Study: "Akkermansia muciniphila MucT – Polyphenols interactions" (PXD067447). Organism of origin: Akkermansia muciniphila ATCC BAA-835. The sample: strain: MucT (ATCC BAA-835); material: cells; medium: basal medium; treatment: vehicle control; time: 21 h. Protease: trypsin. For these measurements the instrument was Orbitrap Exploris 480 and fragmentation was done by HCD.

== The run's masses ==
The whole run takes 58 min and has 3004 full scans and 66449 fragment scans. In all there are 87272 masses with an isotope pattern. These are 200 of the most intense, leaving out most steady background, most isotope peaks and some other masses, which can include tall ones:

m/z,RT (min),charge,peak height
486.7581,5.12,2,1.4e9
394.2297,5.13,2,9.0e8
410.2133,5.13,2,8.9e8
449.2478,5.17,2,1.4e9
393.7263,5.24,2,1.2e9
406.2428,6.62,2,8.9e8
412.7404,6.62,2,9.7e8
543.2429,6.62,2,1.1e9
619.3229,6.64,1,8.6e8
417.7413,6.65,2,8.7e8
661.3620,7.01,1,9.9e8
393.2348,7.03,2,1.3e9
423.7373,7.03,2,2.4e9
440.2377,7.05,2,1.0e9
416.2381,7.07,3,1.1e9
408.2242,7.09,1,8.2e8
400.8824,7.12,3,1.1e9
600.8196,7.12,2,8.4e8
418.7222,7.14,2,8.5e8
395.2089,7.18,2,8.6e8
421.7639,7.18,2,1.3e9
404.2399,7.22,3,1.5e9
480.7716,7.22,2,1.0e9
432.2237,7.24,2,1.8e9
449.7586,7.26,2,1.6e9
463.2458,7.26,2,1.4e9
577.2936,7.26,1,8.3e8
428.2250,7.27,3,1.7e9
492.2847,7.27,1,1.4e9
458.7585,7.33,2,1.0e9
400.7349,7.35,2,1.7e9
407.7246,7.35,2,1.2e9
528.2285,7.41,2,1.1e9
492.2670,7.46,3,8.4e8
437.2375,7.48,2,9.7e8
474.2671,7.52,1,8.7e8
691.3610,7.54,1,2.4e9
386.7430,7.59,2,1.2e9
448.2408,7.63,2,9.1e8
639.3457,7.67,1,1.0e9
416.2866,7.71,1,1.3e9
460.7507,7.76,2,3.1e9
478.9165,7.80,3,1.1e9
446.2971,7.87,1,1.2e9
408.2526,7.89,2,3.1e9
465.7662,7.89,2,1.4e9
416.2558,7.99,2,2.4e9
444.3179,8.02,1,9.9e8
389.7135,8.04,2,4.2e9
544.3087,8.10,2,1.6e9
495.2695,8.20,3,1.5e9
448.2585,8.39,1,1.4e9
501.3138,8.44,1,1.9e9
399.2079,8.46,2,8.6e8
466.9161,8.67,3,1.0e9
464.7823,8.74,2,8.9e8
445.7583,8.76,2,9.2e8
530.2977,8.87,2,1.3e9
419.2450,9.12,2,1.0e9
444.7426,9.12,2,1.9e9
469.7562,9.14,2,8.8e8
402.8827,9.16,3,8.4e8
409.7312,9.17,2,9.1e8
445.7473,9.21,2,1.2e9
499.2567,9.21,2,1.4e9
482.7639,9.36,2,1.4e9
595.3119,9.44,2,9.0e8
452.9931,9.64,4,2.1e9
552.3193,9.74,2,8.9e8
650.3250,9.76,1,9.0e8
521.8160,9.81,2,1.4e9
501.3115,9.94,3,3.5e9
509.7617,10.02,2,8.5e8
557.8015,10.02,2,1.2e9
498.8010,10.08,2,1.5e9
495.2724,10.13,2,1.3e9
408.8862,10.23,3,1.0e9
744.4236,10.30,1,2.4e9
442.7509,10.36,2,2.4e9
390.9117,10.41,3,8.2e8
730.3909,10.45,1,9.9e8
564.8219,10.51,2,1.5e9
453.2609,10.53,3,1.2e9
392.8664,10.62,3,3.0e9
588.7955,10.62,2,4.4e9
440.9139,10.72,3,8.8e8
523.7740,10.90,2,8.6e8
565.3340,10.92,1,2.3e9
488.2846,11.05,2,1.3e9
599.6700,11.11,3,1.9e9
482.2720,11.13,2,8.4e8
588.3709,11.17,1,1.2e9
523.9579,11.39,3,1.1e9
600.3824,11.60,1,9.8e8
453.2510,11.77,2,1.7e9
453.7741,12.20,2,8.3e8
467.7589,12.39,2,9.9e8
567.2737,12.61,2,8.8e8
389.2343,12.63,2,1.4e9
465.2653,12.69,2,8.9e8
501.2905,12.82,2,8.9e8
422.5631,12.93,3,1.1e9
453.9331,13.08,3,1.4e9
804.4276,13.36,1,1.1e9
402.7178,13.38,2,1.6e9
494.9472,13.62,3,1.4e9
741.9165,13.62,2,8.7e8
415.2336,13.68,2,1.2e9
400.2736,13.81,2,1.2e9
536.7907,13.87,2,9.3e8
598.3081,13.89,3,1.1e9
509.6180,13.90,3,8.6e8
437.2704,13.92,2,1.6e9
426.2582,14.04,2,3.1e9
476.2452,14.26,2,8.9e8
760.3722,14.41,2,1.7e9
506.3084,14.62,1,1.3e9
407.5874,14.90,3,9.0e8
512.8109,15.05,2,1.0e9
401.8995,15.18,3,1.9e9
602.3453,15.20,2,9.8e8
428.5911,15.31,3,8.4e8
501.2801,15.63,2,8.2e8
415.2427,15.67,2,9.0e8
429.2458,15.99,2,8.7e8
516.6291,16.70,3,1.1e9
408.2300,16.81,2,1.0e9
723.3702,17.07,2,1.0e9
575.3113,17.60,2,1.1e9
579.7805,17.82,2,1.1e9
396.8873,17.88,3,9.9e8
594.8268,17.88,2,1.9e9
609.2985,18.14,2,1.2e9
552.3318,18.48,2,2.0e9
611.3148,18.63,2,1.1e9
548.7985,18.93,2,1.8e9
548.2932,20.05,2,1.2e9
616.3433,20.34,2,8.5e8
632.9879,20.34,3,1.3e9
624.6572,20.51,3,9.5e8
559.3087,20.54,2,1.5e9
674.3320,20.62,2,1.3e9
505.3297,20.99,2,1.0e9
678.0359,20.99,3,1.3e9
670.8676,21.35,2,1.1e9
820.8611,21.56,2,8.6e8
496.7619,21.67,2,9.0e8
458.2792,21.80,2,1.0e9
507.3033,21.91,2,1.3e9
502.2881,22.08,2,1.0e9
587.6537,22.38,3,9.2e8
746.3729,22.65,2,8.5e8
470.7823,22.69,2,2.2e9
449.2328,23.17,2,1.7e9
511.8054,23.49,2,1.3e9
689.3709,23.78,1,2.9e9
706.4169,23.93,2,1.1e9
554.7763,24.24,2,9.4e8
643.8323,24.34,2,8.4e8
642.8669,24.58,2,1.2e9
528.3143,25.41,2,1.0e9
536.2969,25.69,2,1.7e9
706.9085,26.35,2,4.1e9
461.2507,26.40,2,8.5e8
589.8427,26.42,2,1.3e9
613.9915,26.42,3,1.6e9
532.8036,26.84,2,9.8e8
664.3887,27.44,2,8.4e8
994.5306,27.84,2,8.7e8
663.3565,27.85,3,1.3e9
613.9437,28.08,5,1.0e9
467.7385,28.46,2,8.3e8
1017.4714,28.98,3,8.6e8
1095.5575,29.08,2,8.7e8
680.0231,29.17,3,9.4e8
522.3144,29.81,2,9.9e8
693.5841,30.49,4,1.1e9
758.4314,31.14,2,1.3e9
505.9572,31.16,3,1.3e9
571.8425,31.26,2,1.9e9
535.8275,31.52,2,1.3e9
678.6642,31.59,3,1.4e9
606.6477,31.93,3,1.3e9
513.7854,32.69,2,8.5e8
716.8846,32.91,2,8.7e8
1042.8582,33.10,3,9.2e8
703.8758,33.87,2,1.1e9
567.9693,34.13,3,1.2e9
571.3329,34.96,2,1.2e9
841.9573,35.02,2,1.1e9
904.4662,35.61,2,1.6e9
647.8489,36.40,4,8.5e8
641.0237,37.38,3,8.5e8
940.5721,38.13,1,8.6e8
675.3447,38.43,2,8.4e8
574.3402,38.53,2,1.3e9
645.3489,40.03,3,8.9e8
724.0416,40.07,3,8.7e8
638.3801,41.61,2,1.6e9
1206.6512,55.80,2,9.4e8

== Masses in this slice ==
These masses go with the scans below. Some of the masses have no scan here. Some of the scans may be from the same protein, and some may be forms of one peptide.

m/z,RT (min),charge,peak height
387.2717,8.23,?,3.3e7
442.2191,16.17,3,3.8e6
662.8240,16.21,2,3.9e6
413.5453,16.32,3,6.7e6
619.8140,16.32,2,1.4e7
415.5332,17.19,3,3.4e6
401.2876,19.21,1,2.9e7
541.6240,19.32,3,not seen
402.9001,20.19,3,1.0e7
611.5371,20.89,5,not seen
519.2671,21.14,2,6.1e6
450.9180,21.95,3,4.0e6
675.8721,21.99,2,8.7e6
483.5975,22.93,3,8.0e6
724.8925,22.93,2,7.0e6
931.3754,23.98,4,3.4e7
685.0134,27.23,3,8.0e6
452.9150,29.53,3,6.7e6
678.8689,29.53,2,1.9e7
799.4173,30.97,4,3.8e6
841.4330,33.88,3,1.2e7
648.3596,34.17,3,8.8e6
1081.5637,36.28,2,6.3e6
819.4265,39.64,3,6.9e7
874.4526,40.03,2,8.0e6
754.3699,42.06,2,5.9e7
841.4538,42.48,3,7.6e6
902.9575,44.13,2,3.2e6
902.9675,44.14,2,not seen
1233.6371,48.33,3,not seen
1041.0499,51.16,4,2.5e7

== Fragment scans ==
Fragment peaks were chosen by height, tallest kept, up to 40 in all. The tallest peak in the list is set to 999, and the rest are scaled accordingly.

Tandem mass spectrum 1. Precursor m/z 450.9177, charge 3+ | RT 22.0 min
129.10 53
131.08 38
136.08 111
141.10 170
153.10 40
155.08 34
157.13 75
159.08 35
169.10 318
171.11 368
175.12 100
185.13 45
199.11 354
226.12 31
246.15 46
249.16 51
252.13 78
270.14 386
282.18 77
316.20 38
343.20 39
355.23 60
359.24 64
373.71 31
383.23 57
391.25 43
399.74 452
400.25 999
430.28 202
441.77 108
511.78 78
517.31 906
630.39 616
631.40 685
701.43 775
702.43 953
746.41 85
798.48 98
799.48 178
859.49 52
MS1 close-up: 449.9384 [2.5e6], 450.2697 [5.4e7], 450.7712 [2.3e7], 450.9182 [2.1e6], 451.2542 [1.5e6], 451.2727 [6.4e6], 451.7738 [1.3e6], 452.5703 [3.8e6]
Peaks accounted for:
m/z 175.12: y1
m/z 631.40: y5
m/z 316.20: y5++
m/z 746.41: y6
m/z 373.71: y6++
m/z 859.49: y7
m/z 511.78: y8++
m/z 159.08: b2
m/z 131.08: a2
m/z 136.08: immonium Y
Candidate: GTGLYLDTNIKR, fairly high, 90%
From: Uncharacterized protein (Amuc_0677, B2UPX9)
Probably co-isolated: TPALSALAR, charge 2, m/z 450.27; its peaks: b2 199.11, y2 246.15, b3 270.14, y3 359.24, b4 383.23, y4 430.28, y5 517.31, y6 630.39, y7 701.43, y8 798.48

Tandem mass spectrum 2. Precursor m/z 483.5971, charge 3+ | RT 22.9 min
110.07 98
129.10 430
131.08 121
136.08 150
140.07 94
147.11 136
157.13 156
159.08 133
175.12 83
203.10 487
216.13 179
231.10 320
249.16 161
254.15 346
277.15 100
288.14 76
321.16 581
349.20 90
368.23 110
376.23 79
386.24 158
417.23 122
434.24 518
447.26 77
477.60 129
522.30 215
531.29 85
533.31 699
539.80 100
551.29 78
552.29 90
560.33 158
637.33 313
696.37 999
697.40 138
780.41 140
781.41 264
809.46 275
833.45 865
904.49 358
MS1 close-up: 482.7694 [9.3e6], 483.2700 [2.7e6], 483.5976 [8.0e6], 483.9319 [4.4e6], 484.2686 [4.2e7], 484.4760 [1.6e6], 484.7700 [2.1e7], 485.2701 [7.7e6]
Peaks accounted for:
m/z 175.12: y1
m/z 522.30: y4
m/z 637.33: y5
m/z 833.45: y7
m/z 417.23: y7++
m/z 904.49: y8
m/z 231.10: b2
m/z 203.10: a2
m/z 477.60: precursor-H2O+++
m/z 386.24: VSKA internal
Candidate: TEVSKAPVDSFIR, high, 99%
From: Ankyrin (Amuc_1063, B2UR04)

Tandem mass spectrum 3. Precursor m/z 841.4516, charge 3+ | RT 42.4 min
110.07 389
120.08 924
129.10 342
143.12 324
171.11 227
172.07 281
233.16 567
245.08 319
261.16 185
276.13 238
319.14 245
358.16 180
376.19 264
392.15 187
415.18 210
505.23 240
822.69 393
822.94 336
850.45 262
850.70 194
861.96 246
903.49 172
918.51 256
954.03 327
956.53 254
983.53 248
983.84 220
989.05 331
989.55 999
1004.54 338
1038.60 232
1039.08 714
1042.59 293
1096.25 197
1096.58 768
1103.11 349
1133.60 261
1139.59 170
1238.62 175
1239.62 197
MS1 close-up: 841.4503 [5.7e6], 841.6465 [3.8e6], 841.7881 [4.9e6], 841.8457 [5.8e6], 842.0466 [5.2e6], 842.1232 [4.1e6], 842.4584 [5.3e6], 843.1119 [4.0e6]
Peaks accounted for:
m/z 1238.62: y12
m/z 989.05: y19++
m/z 1038.60: y20++
m/z 172.07: b2
m/z 319.14: b3
m/z 129.10: y1-H2O
m/z 1139.59: b11-NH3
m/z 120.08: immonium F
m/z 1239.62: y12 M+1
Candidate: GNFQVAALLLEKGADMTAVNKFGK, low, 60% or none of these, low, 40%
From: Ankyrin (Amuc_1063, B2UR04), if the peptide is right

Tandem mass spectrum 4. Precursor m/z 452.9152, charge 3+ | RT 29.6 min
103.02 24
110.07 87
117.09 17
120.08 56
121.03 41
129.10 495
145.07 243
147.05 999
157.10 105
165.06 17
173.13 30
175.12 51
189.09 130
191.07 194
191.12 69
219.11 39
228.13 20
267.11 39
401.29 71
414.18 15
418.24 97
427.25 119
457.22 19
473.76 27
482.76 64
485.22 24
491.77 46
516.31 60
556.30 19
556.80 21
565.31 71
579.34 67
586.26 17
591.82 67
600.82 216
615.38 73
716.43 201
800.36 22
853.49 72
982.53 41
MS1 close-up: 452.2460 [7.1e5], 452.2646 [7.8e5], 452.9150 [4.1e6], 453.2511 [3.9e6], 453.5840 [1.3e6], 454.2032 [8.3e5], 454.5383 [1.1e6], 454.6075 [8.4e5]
Peaks accounted for:
m/z 175.12: y1
m/z 401.29: y3
m/z 516.31: y4
m/z 615.38: y5
m/z 716.43: y6
m/z 853.49: y7
m/z 427.25: y7++
m/z 982.53: y8
m/z 491.77: y8++
m/z 565.31: y9++
m/z 600.82: y10++
m/z 157.10: b2
m/z 228.13: b3
m/z 591.82: b11++
m/z 418.24: y7-H2O++
m/z 482.76: y8-H2O++
m/z 556.30: y9-H2O++
m/z 129.10: a2
m/z 191.12: AF-CO internal
m/z 219.11: AF internal
m/z 267.11: EH internal
m/z 414.18: FEH internal
m/z 485.22: AFEH internal
m/z 110.07: immonium H
m/z 120.08: immonium F
m/z 556.80: y9-H2O++ M+1
Candidate: GVAFEHTVDLLR, high, 99%
From: Ankyrin (Amuc_1063, B2UR04)

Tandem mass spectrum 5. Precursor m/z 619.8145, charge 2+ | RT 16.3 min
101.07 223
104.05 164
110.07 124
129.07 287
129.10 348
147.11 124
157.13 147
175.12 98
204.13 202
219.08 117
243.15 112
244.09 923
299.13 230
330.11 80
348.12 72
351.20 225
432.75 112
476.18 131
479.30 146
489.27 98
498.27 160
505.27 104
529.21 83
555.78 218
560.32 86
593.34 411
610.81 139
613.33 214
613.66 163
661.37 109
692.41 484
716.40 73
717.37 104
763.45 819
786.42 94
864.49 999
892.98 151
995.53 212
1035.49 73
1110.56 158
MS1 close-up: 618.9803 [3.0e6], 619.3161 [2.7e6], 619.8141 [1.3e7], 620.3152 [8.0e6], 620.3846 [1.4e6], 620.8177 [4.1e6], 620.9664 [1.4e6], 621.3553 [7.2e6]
Peaks accounted for:
m/z 147.11: y1
m/z 204.13: y2
m/z 351.20: y3
m/z 479.30: y4
m/z 593.34: y5
m/z 692.41: y6
m/z 763.45: y7
m/z 864.49: y8
m/z 432.75: y8++
m/z 995.53: y9
m/z 498.27: y9++
m/z 1110.56: y10
m/z 555.78: y10++
m/z 129.07: b2
m/z 244.09: b3
m/z 476.18: b5
m/z 1035.49: b10
m/z 129.10: y1-H2O
m/z 529.21: b6-H2O
m/z 101.07: a2
m/z 610.81: precursor-H2O++
m/z 243.15: NK internal
m/z 330.11: DMT-H2O internal
m/z 348.12: DMT internal
m/z 104.05: immonium M
Candidate: GADMTAVNKFGK, high, 99%
From: Ankyrin (Amuc_1063, B2UR04)

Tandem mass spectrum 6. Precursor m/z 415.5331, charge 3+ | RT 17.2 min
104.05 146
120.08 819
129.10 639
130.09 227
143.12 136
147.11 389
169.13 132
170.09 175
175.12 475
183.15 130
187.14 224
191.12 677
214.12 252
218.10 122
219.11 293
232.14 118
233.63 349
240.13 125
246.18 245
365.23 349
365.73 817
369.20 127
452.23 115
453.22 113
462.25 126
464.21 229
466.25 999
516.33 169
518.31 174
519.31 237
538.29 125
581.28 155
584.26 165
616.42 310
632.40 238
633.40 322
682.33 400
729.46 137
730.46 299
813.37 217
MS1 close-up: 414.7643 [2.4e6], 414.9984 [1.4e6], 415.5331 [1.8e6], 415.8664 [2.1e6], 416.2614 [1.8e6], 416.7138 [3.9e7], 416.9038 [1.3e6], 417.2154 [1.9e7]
Peaks accounted for:
m/z 175.12: y1
m/z 232.14: y2
m/z 369.20: y3
m/z 466.25: y4
m/z 233.63: y4++
m/z 581.28: y5
m/z 682.33: y6
m/z 813.37: y7
m/z 464.21: y8++
m/z 219.11: b2
m/z 191.12: a2
m/z 214.12: VN internal
m/z 104.05: immonium M
m/z 120.08: immonium F
Candidate: AFVNMTDPHGR, high, 99%
From: Ankyrin (Amuc_1063, B2UR04)

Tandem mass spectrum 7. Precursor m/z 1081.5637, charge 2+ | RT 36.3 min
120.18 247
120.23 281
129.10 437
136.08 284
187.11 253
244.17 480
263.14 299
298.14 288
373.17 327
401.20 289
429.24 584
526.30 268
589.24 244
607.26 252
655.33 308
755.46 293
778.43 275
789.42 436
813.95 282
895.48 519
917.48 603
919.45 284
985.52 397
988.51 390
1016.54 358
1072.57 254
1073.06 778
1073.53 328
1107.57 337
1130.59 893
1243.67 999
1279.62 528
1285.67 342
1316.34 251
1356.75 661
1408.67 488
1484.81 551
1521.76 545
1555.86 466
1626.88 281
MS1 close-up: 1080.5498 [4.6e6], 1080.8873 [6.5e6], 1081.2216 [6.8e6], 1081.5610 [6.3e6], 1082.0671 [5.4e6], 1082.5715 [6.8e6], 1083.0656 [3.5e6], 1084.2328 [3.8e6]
Peaks accounted for:
m/z 789.42: y7
m/z 917.48: y8
m/z 1016.54: y9
m/z 1130.59: y10
m/z 1243.67: y11
m/z 1356.75: y12
m/z 1484.81: y13
m/z 1555.86: y14
m/z 778.43: y14++
m/z 1626.88: y15
m/z 813.95: y15++
m/z 895.48: y16++
m/z 988.51: y18++
m/z 187.11: b2
m/z 373.17: b4
m/z 607.26: b6
m/z 919.45: b9
m/z 129.10: y1-H2O
m/z 1072.57: precursor-H2O++
m/z 1073.06: precursor-NH3++
m/z 136.08: immonium Y
Candidate: SVADYAAQLLNVQAERQTGK, high, 99%
From: Transcription-repair-coupling factor (mfd, A0AAX0WQL0)
Probably co-isolated: AIDTLKLEGDEATGAQIVYR, charge 2, m/z 1082.07; its peaks: b4 401.20, b7 755.46, y10 1107.57, y12 1279.62, y13 1408.67, y14 1521.76

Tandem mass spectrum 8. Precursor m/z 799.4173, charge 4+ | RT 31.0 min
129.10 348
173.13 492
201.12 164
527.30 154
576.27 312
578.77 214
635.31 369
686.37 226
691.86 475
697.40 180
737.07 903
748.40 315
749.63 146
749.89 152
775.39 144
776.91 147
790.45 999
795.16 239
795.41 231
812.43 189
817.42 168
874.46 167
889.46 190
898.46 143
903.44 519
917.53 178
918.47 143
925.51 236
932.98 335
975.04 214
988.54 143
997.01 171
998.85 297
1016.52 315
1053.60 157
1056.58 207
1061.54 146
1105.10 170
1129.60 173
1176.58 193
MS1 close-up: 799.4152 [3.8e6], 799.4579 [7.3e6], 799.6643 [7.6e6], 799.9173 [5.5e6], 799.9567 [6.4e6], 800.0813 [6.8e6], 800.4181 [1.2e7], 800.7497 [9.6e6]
Peaks accounted for:
m/z 576.27: y5
m/z 817.42: y8
m/z 918.47: y9
m/z 889.46: y16++
m/z 932.98: y17++
m/z 997.01: y18++
m/z 1061.54: y19++
m/z 1176.58: y21++
m/z 998.85: y27+++
m/z 201.12: b2
m/z 812.43: b22+++
m/z 1056.58: b10-NH3
m/z 173.13: a2
m/z 795.16: precursor-NH3++++
m/z 795.41: precursor-NH3++++ M+1
Candidate: SLSSKNLLTEEQSGKFREEITGAIAENSR, fairly high, 90%
From: Ankyrin (Amuc_1063, B2UR04)
Probably co-isolated: LLGNFKLDGISPAPR, charge 2, m/z 799.46; its peaks: y5 527.30, y7 697.40, y9 925.51, y10 1053.60

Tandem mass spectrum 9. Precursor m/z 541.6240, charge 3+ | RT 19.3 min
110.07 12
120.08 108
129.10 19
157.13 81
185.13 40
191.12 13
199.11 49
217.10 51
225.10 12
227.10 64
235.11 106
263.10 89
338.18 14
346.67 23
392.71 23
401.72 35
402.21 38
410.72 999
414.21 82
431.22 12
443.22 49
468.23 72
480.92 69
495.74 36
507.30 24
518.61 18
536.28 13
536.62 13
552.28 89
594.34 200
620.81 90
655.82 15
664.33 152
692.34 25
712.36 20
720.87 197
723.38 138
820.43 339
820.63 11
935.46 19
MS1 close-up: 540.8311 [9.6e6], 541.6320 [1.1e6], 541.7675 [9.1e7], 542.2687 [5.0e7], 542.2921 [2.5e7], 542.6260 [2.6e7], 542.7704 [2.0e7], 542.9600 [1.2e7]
Peaks accounted for: no ion series assigned
Candidate: none found
Part of the spectrum fits: FDPESFRGK, charge 2, m/z 541.77; its peaks: b2 263.10, y4 507.30, y5 594.34, y6 723.38, y7 820.43, y8 935.46

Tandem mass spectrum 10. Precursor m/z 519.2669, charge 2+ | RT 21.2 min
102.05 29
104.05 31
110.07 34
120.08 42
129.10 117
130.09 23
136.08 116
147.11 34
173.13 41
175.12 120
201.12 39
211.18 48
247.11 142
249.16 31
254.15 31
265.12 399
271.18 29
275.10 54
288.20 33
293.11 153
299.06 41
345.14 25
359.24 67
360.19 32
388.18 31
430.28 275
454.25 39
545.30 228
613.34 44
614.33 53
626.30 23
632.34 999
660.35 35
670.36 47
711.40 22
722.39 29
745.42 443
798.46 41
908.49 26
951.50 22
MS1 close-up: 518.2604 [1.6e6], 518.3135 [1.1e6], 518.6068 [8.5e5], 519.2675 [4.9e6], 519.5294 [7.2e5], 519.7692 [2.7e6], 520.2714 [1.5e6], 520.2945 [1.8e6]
Peaks accounted for:
m/z 175.12: y1
m/z 288.20: y2
m/z 359.24: y3
m/z 430.28: y4
m/z 545.30: y5
m/z 632.34: y6
m/z 745.42: y7
m/z 908.49: y8
m/z 293.11: b2
m/z 271.18: y2-NH3
m/z 275.10: b2-H2O
m/z 388.18: b3-H2O
m/z 102.05: a1
m/z 265.12: a2
m/z 173.13: IS-CO internal
m/z 201.12: IS internal
m/z 345.14: SDAA internal
m/z 136.08: immonium Y
Candidate: EYISDAALR, high, 99%
From: Transcription-repair-coupling factor (mfd, A0AAX0WQL0)

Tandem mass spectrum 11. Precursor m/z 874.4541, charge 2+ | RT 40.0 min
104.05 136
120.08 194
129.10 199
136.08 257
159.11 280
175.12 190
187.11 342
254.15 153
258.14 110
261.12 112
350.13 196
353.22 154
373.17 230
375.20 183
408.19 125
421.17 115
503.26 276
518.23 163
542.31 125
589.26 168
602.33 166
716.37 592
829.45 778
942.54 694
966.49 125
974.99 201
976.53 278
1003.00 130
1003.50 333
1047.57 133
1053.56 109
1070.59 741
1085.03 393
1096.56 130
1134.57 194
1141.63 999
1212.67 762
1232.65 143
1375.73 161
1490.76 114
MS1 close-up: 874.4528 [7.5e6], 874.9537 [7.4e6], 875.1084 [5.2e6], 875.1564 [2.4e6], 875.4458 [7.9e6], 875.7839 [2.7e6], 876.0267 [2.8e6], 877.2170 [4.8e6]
Relative to scan 7, the neutral mass is about 414.22 Da lighter. Recurring here: scan 7's b2 and b4. Shifted by that mass: that scan's y7 to 375.20 (y3 here), y8 to 503.26 (y4 here), y9 to 602.33 (y5 here), y10 to 716.37 (y6 here), y11 to 829.45 (y7 here).
Peaks accounted for:
m/z 175.12: y1
m/z 375.20: y3
m/z 503.26: y4
m/z 602.33: y5
m/z 716.37: y6
m/z 829.45: y7
m/z 942.54: y8
m/z 1070.59: y9
m/z 1141.63: y10
m/z 1212.67: y11
m/z 1375.73: y12
m/z 1490.76: y13
m/z 187.11: b2
m/z 258.14: b3
m/z 373.17: b4
m/z 1053.56: y9-NH3
m/z 518.23: b5-H2O
m/z 589.26: b6-H2O
m/z 159.11: a2
m/z 350.13: ADY internal
m/z 421.17: ADYA internal
m/z 136.08: immonium Y
Candidate: SVADYAAQLLNVQAER, high, 99%
From: Transcription-repair-coupling factor (mfd, A0AAX0WQL0)
Probably co-isolated: ETVTPYFIEYFGQAPTHVAAAPGR, charge 3, m/z 874.77; its peaks: y6 542.31, y10 976.53, y11 1047.57, y13 1232.65

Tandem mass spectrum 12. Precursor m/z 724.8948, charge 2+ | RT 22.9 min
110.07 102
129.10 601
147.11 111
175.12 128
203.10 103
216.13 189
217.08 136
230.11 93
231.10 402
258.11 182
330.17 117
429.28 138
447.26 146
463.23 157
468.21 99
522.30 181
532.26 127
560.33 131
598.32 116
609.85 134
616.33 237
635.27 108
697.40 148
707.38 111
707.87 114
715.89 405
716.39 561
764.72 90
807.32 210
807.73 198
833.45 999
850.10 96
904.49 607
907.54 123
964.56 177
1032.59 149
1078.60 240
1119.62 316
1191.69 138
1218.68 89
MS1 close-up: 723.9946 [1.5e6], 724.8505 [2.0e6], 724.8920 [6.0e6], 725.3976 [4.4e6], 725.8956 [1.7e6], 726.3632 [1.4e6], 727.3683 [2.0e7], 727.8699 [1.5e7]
The same neutral mass as scan 2, in a different charge state and at about the same time. Recurring here: scan 2's b2, y1, y4, y7 and y8.
Peaks accounted for:
m/z 175.12: y1
m/z 522.30: y4
m/z 833.45: y7
m/z 904.49: y8
m/z 1032.59: y9
m/z 1119.62: y10
m/z 1218.68: y11
m/z 609.85: y11++
m/z 231.10: b2
m/z 330.17: b3
m/z 616.33: b6
m/z 598.32: b6-H2O
m/z 203.10: a2
m/z 715.89: precursor-H2O++
m/z 216.13: SK internal
Candidate: TEVSKAPVDSFIR, high, 99%
From: Ankyrin (Amuc_1063, B2UR04)

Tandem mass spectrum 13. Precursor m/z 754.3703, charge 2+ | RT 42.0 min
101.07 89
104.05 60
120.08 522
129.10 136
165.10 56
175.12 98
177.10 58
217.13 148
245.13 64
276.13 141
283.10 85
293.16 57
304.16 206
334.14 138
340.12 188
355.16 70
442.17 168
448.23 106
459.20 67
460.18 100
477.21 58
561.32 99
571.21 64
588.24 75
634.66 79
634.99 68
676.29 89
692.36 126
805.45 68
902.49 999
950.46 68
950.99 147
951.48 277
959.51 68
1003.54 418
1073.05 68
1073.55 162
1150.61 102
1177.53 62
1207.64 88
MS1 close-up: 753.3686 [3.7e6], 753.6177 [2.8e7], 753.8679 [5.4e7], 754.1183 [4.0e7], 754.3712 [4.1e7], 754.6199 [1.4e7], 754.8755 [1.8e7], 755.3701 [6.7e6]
Peaks accounted for:
m/z 175.12: y1
m/z 448.23: y4
m/z 561.32: y5
m/z 692.36: y6
m/z 805.45: y7
m/z 902.49: y8
m/z 1003.54: y9
m/z 1150.61: y10
m/z 1207.64: y11
m/z 283.10: b3-H2O
m/z 340.12: b4-H2O
m/z 588.24: b6-H2O
m/z 104.05: immonium M
m/z 120.08: immonium F
Candidate: EGNGFTPLMLAAMR, fairly high, 90%
From: Ankyrin (Amuc_1063, B2UR04)

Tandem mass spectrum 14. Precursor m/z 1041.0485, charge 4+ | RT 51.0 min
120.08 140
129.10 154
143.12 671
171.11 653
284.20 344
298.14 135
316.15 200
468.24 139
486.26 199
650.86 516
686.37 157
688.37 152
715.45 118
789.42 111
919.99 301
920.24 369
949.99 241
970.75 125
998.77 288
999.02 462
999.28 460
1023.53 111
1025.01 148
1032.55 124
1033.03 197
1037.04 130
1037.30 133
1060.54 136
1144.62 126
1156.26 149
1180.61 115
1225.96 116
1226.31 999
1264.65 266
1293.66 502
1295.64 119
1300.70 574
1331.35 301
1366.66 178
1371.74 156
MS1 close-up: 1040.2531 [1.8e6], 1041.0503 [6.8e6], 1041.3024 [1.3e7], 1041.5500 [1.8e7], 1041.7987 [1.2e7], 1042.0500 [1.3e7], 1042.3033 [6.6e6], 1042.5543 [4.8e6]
Peaks accounted for: no ion series assigned
Candidate: unknown

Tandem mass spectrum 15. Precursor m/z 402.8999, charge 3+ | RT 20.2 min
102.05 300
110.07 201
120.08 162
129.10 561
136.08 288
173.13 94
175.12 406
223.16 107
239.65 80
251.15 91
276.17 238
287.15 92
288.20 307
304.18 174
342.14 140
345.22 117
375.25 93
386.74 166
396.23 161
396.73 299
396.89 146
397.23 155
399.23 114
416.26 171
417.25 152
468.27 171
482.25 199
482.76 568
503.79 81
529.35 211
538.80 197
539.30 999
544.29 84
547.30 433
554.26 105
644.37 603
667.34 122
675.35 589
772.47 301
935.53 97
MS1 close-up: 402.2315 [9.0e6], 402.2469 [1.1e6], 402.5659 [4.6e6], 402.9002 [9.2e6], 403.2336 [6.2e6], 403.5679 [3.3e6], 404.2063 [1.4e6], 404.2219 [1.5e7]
Peaks accounted for:
m/z 175.12: y1
m/z 345.22: y3
m/z 416.26: y4
m/z 529.35: y5
m/z 644.37: y6
m/z 772.47: y7
m/z 386.74: y7++
m/z 935.53: y8
m/z 468.27: y8++
m/z 503.79: y9++
m/z 547.30: y10++
m/z 399.23: y4-NH3
m/z 538.80: y10-NH3++
m/z 173.13: a2
m/z 397.23: precursor-NH3+++
m/z 136.08: immonium Y
Candidate: ISAYKDLAAVR, high, 99%
From: Transcription-repair-coupling factor (mfd, A0AAX0WQL0)

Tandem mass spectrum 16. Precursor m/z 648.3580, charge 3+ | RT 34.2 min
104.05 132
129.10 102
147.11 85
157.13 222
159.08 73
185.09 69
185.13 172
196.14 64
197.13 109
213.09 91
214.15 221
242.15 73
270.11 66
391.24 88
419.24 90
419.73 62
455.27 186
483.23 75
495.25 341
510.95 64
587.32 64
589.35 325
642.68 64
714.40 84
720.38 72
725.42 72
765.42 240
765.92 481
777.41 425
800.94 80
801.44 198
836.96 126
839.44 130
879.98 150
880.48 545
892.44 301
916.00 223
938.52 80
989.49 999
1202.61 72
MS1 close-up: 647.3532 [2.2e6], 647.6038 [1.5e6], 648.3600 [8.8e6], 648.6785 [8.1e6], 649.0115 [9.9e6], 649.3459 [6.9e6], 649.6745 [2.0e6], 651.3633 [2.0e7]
Peaks accounted for:
m/z 147.11: y1
m/z 391.24: y3
m/z 765.42: y13++
m/z 800.94: y14++
m/z 879.98: y16++
m/z 185.13: b2
m/z 938.52: b10
m/z 129.10: y1-H2O
m/z 157.13: a2
m/z 642.68: precursor-NH3+++
m/z 104.05: immonium M
Candidate: LASAAPADKLRETLDMLK, medium, 70% or LAGTAPADKLREALEM(ox)LK, very low, 15%
The evidence is split between these peptides.
From: Transcription-repair-coupling factor (mfd, A0AAX0WQL0), if the peptide is right

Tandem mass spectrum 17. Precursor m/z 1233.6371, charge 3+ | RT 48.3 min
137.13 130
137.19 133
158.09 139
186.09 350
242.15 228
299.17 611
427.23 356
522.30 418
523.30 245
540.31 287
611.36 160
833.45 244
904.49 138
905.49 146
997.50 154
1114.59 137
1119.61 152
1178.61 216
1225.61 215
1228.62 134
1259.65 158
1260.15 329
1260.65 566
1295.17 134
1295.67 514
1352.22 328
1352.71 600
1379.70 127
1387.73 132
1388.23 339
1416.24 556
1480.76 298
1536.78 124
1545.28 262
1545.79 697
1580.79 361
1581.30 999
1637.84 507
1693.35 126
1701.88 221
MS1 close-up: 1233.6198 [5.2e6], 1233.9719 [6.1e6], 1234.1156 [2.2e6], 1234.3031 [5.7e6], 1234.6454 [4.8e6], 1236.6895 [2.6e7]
Relative to scan 12, the neutral mass is about 2250.11 Da heavier. The peaks in common include that scan's y4, y7, y8 and y10.
Peaks accounted for:
m/z 522.30: y4
m/z 833.45: y7
m/z 904.49: y8
m/z 1119.61: y10
m/z 1259.65: y22++
m/z 1295.17: y23++
m/z 186.09: b2
m/z 299.17: b3
m/z 427.23: b4
m/z 540.31: b5
m/z 611.36: b6
m/z 997.50: b10
m/z 1580.79: b30-NH3++
m/z 158.09: a2
m/z 242.15: GAL internal
m/z 905.49: y8 M+1
m/z 1260.15: y22++ M+1
m/z 1260.65: y22++ M+2
m/z 1581.30: b30-NH3++ M+1
Candidate: NALQLAEEGALAYQSSFDLTKTEVSKAPVDSFIR, fairly high, 90%
From: Ankyrin (Amuc_1063, B2UR04)

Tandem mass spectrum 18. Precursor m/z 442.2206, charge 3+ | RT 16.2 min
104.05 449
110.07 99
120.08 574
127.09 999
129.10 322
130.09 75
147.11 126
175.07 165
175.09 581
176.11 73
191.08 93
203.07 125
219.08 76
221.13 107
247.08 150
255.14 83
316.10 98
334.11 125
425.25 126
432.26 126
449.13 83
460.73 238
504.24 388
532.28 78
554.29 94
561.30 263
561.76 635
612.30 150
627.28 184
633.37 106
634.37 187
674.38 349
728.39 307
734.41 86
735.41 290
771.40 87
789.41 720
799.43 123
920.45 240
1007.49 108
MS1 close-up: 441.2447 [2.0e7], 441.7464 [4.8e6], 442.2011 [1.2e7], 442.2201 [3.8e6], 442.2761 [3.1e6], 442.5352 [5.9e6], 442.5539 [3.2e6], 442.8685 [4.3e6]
Peaks accounted for:
m/z 728.39: y6
m/z 799.43: y7
m/z 612.30: y11++
m/z 110.07: immonium H
Candidate: TGETHAPDDLIR, fairly high, 90%
From: Transcription-repair-coupling factor (mfd, A0AAX0WQL0)
Probably co-isolated: AMDSMDLEREK, charge 3, m/z 442.20; its peaks: y1 147.11, y3 432.26, y4 561.30, y5 674.38, y6 789.41, y7 920.45, y8 1007.49

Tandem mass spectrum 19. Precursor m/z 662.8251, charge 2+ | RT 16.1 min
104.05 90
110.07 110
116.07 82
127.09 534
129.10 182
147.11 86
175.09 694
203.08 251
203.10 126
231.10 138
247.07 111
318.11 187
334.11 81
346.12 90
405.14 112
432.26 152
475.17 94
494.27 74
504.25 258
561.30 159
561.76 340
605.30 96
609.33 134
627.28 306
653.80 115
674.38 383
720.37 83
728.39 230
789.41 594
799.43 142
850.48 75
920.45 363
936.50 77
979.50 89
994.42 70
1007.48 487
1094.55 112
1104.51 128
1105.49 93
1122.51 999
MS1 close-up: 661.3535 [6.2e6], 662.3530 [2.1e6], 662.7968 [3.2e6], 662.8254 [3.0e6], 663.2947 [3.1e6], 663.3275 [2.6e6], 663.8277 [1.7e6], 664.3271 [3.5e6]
Peaks accounted for:
m/z 728.39: y6
m/z 799.43: y7
m/z 936.50: y8
m/z 110.07: immonium H
Candidate: TGETHAPDDLIR, fairly high, 90%
From: Transcription-repair-coupling factor (mfd, A0AAX0WQL0)
Probably co-isolated: AMDSMDLEREK, charge 2, m/z 662.80; its peaks: y1 147.11, b2 203.08, b3 318.11, b4 405.14, y3 432.26, y4 561.30, y5 674.38, y6 789.41, y7 920.45, y8 1007.48, y9 1122.51

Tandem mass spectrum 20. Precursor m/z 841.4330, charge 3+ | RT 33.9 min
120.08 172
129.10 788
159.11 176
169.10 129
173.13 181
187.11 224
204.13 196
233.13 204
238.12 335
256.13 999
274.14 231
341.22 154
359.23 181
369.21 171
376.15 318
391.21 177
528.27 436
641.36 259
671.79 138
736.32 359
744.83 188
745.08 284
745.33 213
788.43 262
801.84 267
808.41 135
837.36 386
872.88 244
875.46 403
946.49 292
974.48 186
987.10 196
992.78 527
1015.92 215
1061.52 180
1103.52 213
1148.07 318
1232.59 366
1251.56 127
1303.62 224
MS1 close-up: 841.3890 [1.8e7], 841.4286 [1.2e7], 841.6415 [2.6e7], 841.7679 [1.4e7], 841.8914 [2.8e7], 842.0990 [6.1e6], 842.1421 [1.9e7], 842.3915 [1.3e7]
Peaks accounted for:
m/z 204.13: y2
m/z 974.48: y10
m/z 1103.52: y11
m/z 1148.07: y21++
m/z 808.41: y22+++
m/z 129.10: y1-H2O
m/z 187.11: y2-NH3
m/z 641.36: y7-H2O
m/z 120.08: immonium F
Candidate: VKGMKEFEQTLKEGEELAAAEGK, low, 60% or none of these, low, 40%
From: Ankyrin (Amuc_1063, B2UR04), if the peptide is right
Probably co-isolated: VSSLPYDVMNHREAEEMAAGNDASFLHICR, charge 4, m/z 841.39; its peaks: b3 274.14, y3 391.21, y4 528.27, y6 788.43, y7 875.46, y8 946.49, y9 1061.52, y11 1232.59, y12 1303.62

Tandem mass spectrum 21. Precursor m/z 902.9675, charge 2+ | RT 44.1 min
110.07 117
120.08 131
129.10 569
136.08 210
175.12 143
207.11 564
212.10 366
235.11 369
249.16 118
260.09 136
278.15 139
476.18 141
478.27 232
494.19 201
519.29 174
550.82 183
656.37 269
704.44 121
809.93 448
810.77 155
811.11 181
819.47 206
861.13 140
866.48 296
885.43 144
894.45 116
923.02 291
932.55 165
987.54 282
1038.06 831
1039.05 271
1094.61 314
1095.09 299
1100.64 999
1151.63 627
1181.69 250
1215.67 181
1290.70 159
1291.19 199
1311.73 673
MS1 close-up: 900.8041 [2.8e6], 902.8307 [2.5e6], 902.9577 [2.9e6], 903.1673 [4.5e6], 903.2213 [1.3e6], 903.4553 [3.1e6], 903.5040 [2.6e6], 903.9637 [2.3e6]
Peaks accounted for:
m/z 278.15: y2
m/z 478.27: y4
m/z 704.44: y6
m/z 819.47: y7
m/z 932.55: y8
m/z 1100.64: y10
m/z 550.82: y10++
m/z 1311.73: y12
m/z 656.37: y12++
m/z 235.11: b2
m/z 494.19: b5
m/z 129.10: y1-H2O
m/z 476.18: b5-H2O
m/z 207.11: a2
m/z 894.45: precursor-NH3++
m/z 260.09: SGD internal
m/z 120.08: immonium F
Candidate: SFSGDPNPALDLITVMK, fairly high, 90%
From: Ankyrin (Amuc_1063, B2UR04)

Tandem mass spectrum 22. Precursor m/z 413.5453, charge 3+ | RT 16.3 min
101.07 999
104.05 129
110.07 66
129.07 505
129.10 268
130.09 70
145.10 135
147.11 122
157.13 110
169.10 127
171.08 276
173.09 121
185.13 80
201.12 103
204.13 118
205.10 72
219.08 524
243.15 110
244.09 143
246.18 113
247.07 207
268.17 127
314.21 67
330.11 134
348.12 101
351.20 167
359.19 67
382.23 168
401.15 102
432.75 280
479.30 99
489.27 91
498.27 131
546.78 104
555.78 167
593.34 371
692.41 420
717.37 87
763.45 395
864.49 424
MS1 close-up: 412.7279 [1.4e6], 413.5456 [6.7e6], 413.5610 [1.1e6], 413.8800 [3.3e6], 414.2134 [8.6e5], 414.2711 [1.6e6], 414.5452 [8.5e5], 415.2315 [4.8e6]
The same neutral mass as scan 5, in a different charge state and at about the same time. Shared peaks include that scan's y4, y5, y6, y7, y8, y8++, y9++ and y10++.
Peaks accounted for:
m/z 147.11: y1
m/z 204.13: y2
m/z 351.20: y3
m/z 479.30: y4
m/z 593.34: y5
m/z 692.41: y6
m/z 763.45: y7
m/z 382.23: y7++
m/z 864.49: y8
m/z 432.75: y8++
m/z 498.27: y9++
m/z 555.78: y10++
m/z 129.07: b2
m/z 244.09: b3
m/z 129.10: y1-H2O
m/z 130.09: y1-NH3
m/z 546.78: y10-H2O++
m/z 101.07: a2
m/z 145.10: TA-CO internal
m/z 173.09: TA internal
m/z 219.08: DM-CO internal
m/z 243.15: NK internal
m/z 247.07: DM internal
m/z 330.11: DMT-H2O internal
m/z 348.12: DMT internal
m/z 104.05: immonium M
Candidate: GADMTAVNKFGK, high, 99%
From: Ankyrin (Amuc_1063, B2UR04)

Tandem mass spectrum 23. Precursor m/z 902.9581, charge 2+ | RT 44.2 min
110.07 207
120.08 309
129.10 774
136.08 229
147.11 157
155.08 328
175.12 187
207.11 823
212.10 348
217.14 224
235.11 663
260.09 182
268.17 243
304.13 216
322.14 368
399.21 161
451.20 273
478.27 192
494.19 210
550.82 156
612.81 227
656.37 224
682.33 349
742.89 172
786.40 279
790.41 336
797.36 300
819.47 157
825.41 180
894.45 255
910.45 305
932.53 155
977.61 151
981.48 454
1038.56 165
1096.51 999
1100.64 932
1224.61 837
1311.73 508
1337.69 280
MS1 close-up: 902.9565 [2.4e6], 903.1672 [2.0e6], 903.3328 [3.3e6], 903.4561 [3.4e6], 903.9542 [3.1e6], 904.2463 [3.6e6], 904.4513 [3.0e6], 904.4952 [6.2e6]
Same precursor as scan 21 and at about the same time. Recurring here: that scan's b2, b5, y4, y7, y10, y10++, y12 and y12++.
Peaks accounted for:
m/z 147.11: y1
m/z 478.27: y4
m/z 819.47: y7
m/z 1100.64: y10
m/z 550.82: y10++
m/z 1311.73: y12
m/z 656.37: y12++
m/z 235.11: b2
m/z 322.14: b3
m/z 494.19: b5
m/z 129.10: y1-H2O
m/z 304.13: b3-H2O
m/z 207.11: a2
m/z 894.45: precursor-NH3++
m/z 260.09: SGD internal
m/z 120.08: immonium F
Candidate: SFSGDPNPALDLITVMK, high, 99%
From: Ankyrin (Amuc_1063, B2UR04)

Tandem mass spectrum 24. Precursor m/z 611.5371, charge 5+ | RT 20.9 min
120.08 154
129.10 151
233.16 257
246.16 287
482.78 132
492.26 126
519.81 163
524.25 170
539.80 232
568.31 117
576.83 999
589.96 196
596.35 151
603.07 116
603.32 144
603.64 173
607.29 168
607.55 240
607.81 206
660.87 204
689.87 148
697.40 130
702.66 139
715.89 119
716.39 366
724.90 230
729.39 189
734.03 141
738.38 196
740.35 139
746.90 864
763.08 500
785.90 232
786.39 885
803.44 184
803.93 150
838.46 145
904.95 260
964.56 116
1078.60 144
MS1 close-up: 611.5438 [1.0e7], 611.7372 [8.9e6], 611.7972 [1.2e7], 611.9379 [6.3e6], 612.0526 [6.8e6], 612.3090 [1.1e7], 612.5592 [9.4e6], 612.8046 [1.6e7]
Peaks accounted for: no ion series assigned
Candidate: none found

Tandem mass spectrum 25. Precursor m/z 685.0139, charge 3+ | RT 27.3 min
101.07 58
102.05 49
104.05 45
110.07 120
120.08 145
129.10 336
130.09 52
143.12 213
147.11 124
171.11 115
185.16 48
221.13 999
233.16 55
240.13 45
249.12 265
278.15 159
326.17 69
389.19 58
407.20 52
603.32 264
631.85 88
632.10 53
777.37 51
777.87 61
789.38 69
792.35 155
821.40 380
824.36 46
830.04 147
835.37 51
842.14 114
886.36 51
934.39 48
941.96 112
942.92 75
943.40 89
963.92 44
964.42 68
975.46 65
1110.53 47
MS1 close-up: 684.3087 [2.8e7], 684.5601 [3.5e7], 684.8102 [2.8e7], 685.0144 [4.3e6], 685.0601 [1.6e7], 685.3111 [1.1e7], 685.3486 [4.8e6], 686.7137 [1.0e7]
Peaks accounted for:
m/z 147.11: y1
m/z 1110.53: y9
m/z 821.40: y14++
m/z 941.96: y17++
m/z 171.11: b2
m/z 129.10: y1-H2O
m/z 130.09: y1-NH3
m/z 143.12: a2
m/z 102.05: immonium E
m/z 104.05: immonium M
m/z 110.07: immonium H
m/z 120.08: immonium F
Candidate: AVAGLPPEHAPEFMEAMKK, low, 60% or none of these, low, 40%
From: Ankyrin (Amuc_1063, B2UR04), if the peptide is right
Probably co-isolated: TFICSEKEEDAGPTNHWADPVEMK, charge 4, m/z 684.31; its peaks: b2 249.12, y2 278.15, y3 407.20, y5 603.32, y7 789.38, y8 975.46

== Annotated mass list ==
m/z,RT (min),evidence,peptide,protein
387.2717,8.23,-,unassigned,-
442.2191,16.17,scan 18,TGETHAPDDLIR,mfd
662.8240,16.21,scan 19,TGETHAPDDLIR,mfd
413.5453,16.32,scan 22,GADMTAVNKFGK,Ankyrin (B2UR04)
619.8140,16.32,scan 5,GADMTAVNKFGK,Ankyrin (B2UR04)
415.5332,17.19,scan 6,AFVNMTDPHGR,Ankyrin (B2UR04)
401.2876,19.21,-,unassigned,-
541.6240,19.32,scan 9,unassigned,-
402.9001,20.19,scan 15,ISAYKDLAAVR,mfd
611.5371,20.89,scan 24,unassigned,-
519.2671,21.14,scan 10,EYISDAALR,mfd
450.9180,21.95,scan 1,GTGLYLDTNIKR,Uncharacterized protein (B2UPX9)
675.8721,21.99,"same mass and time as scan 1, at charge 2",GTGLYLDTNIKR,Uncharacterized protein (B2UPX9)
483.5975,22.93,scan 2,TEVSKAPVDSFIR,Ankyrin (B2UR04)
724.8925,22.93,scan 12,TEVSKAPVDSFIR,Ankyrin (B2UR04)
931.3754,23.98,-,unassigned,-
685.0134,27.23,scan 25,AVAGLPPEHAPEFMEAMKK (uncertain),"Ankyrin (B2UR04), if the peptide is right"
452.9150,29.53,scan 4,GVAFEHTVDLLR,Ankyrin (B2UR04)
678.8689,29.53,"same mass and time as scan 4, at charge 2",GVAFEHTVDLLR,Ankyrin (B2UR04)
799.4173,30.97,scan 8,SLSSKNLLTEEQSGKFREEITGAIAENSR,Ankyrin (B2UR04)
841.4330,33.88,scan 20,VKGMKEFEQTLKEGEELAAAEGK (uncertain),"Ankyrin (B2UR04), if the peptide is right"
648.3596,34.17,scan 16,LASAAPADKLRETLDMLK (uncertain),"mfd, if the peptide is right"
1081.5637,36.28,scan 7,SVADYAAQLLNVQAERQTGK,mfd
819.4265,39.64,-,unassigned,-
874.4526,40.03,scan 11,SVADYAAQLLNVQAER,mfd
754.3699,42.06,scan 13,EGNGFTPLMLAAMR,Ankyrin (B2UR04)
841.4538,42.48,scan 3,GNFQVAALLLEKGADMTAVNKFGK (uncertain),"Ankyrin (B2UR04), if the peptide is right"
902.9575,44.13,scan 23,SFSGDPNPALDLITVMK,Ankyrin (B2UR04)
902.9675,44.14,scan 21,SFSGDPNPALDLITVMK,Ankyrin (B2UR04)
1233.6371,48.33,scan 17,NALQLAEEGALAYQSSFDLTKTEVSKAPVDSFIR,Ankyrin (B2UR04)
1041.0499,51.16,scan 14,unassigned,-

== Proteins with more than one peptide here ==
- Scans 2, 4, 5, 6, 8, 12, 13, 17, 21, 22 and 23: 8 peptides of Ankyrin (Amuc_1063, B2UR04). These scans cover residues 32-48, 91-101, 177-190, 203-248, 291-319 and 325-336 of its 341 residues. Scans 3, 20 and 25 may belong here too.
- Scans 7, 10, 11, 15, 18 and 19: 5 peptides of Transcription-repair-coupling factor (mfd, A0AAX0WQL0). These scans cover residues 151-162, 484-503 and 951-970 of its 1058 residues. Scan 16 may belong here too.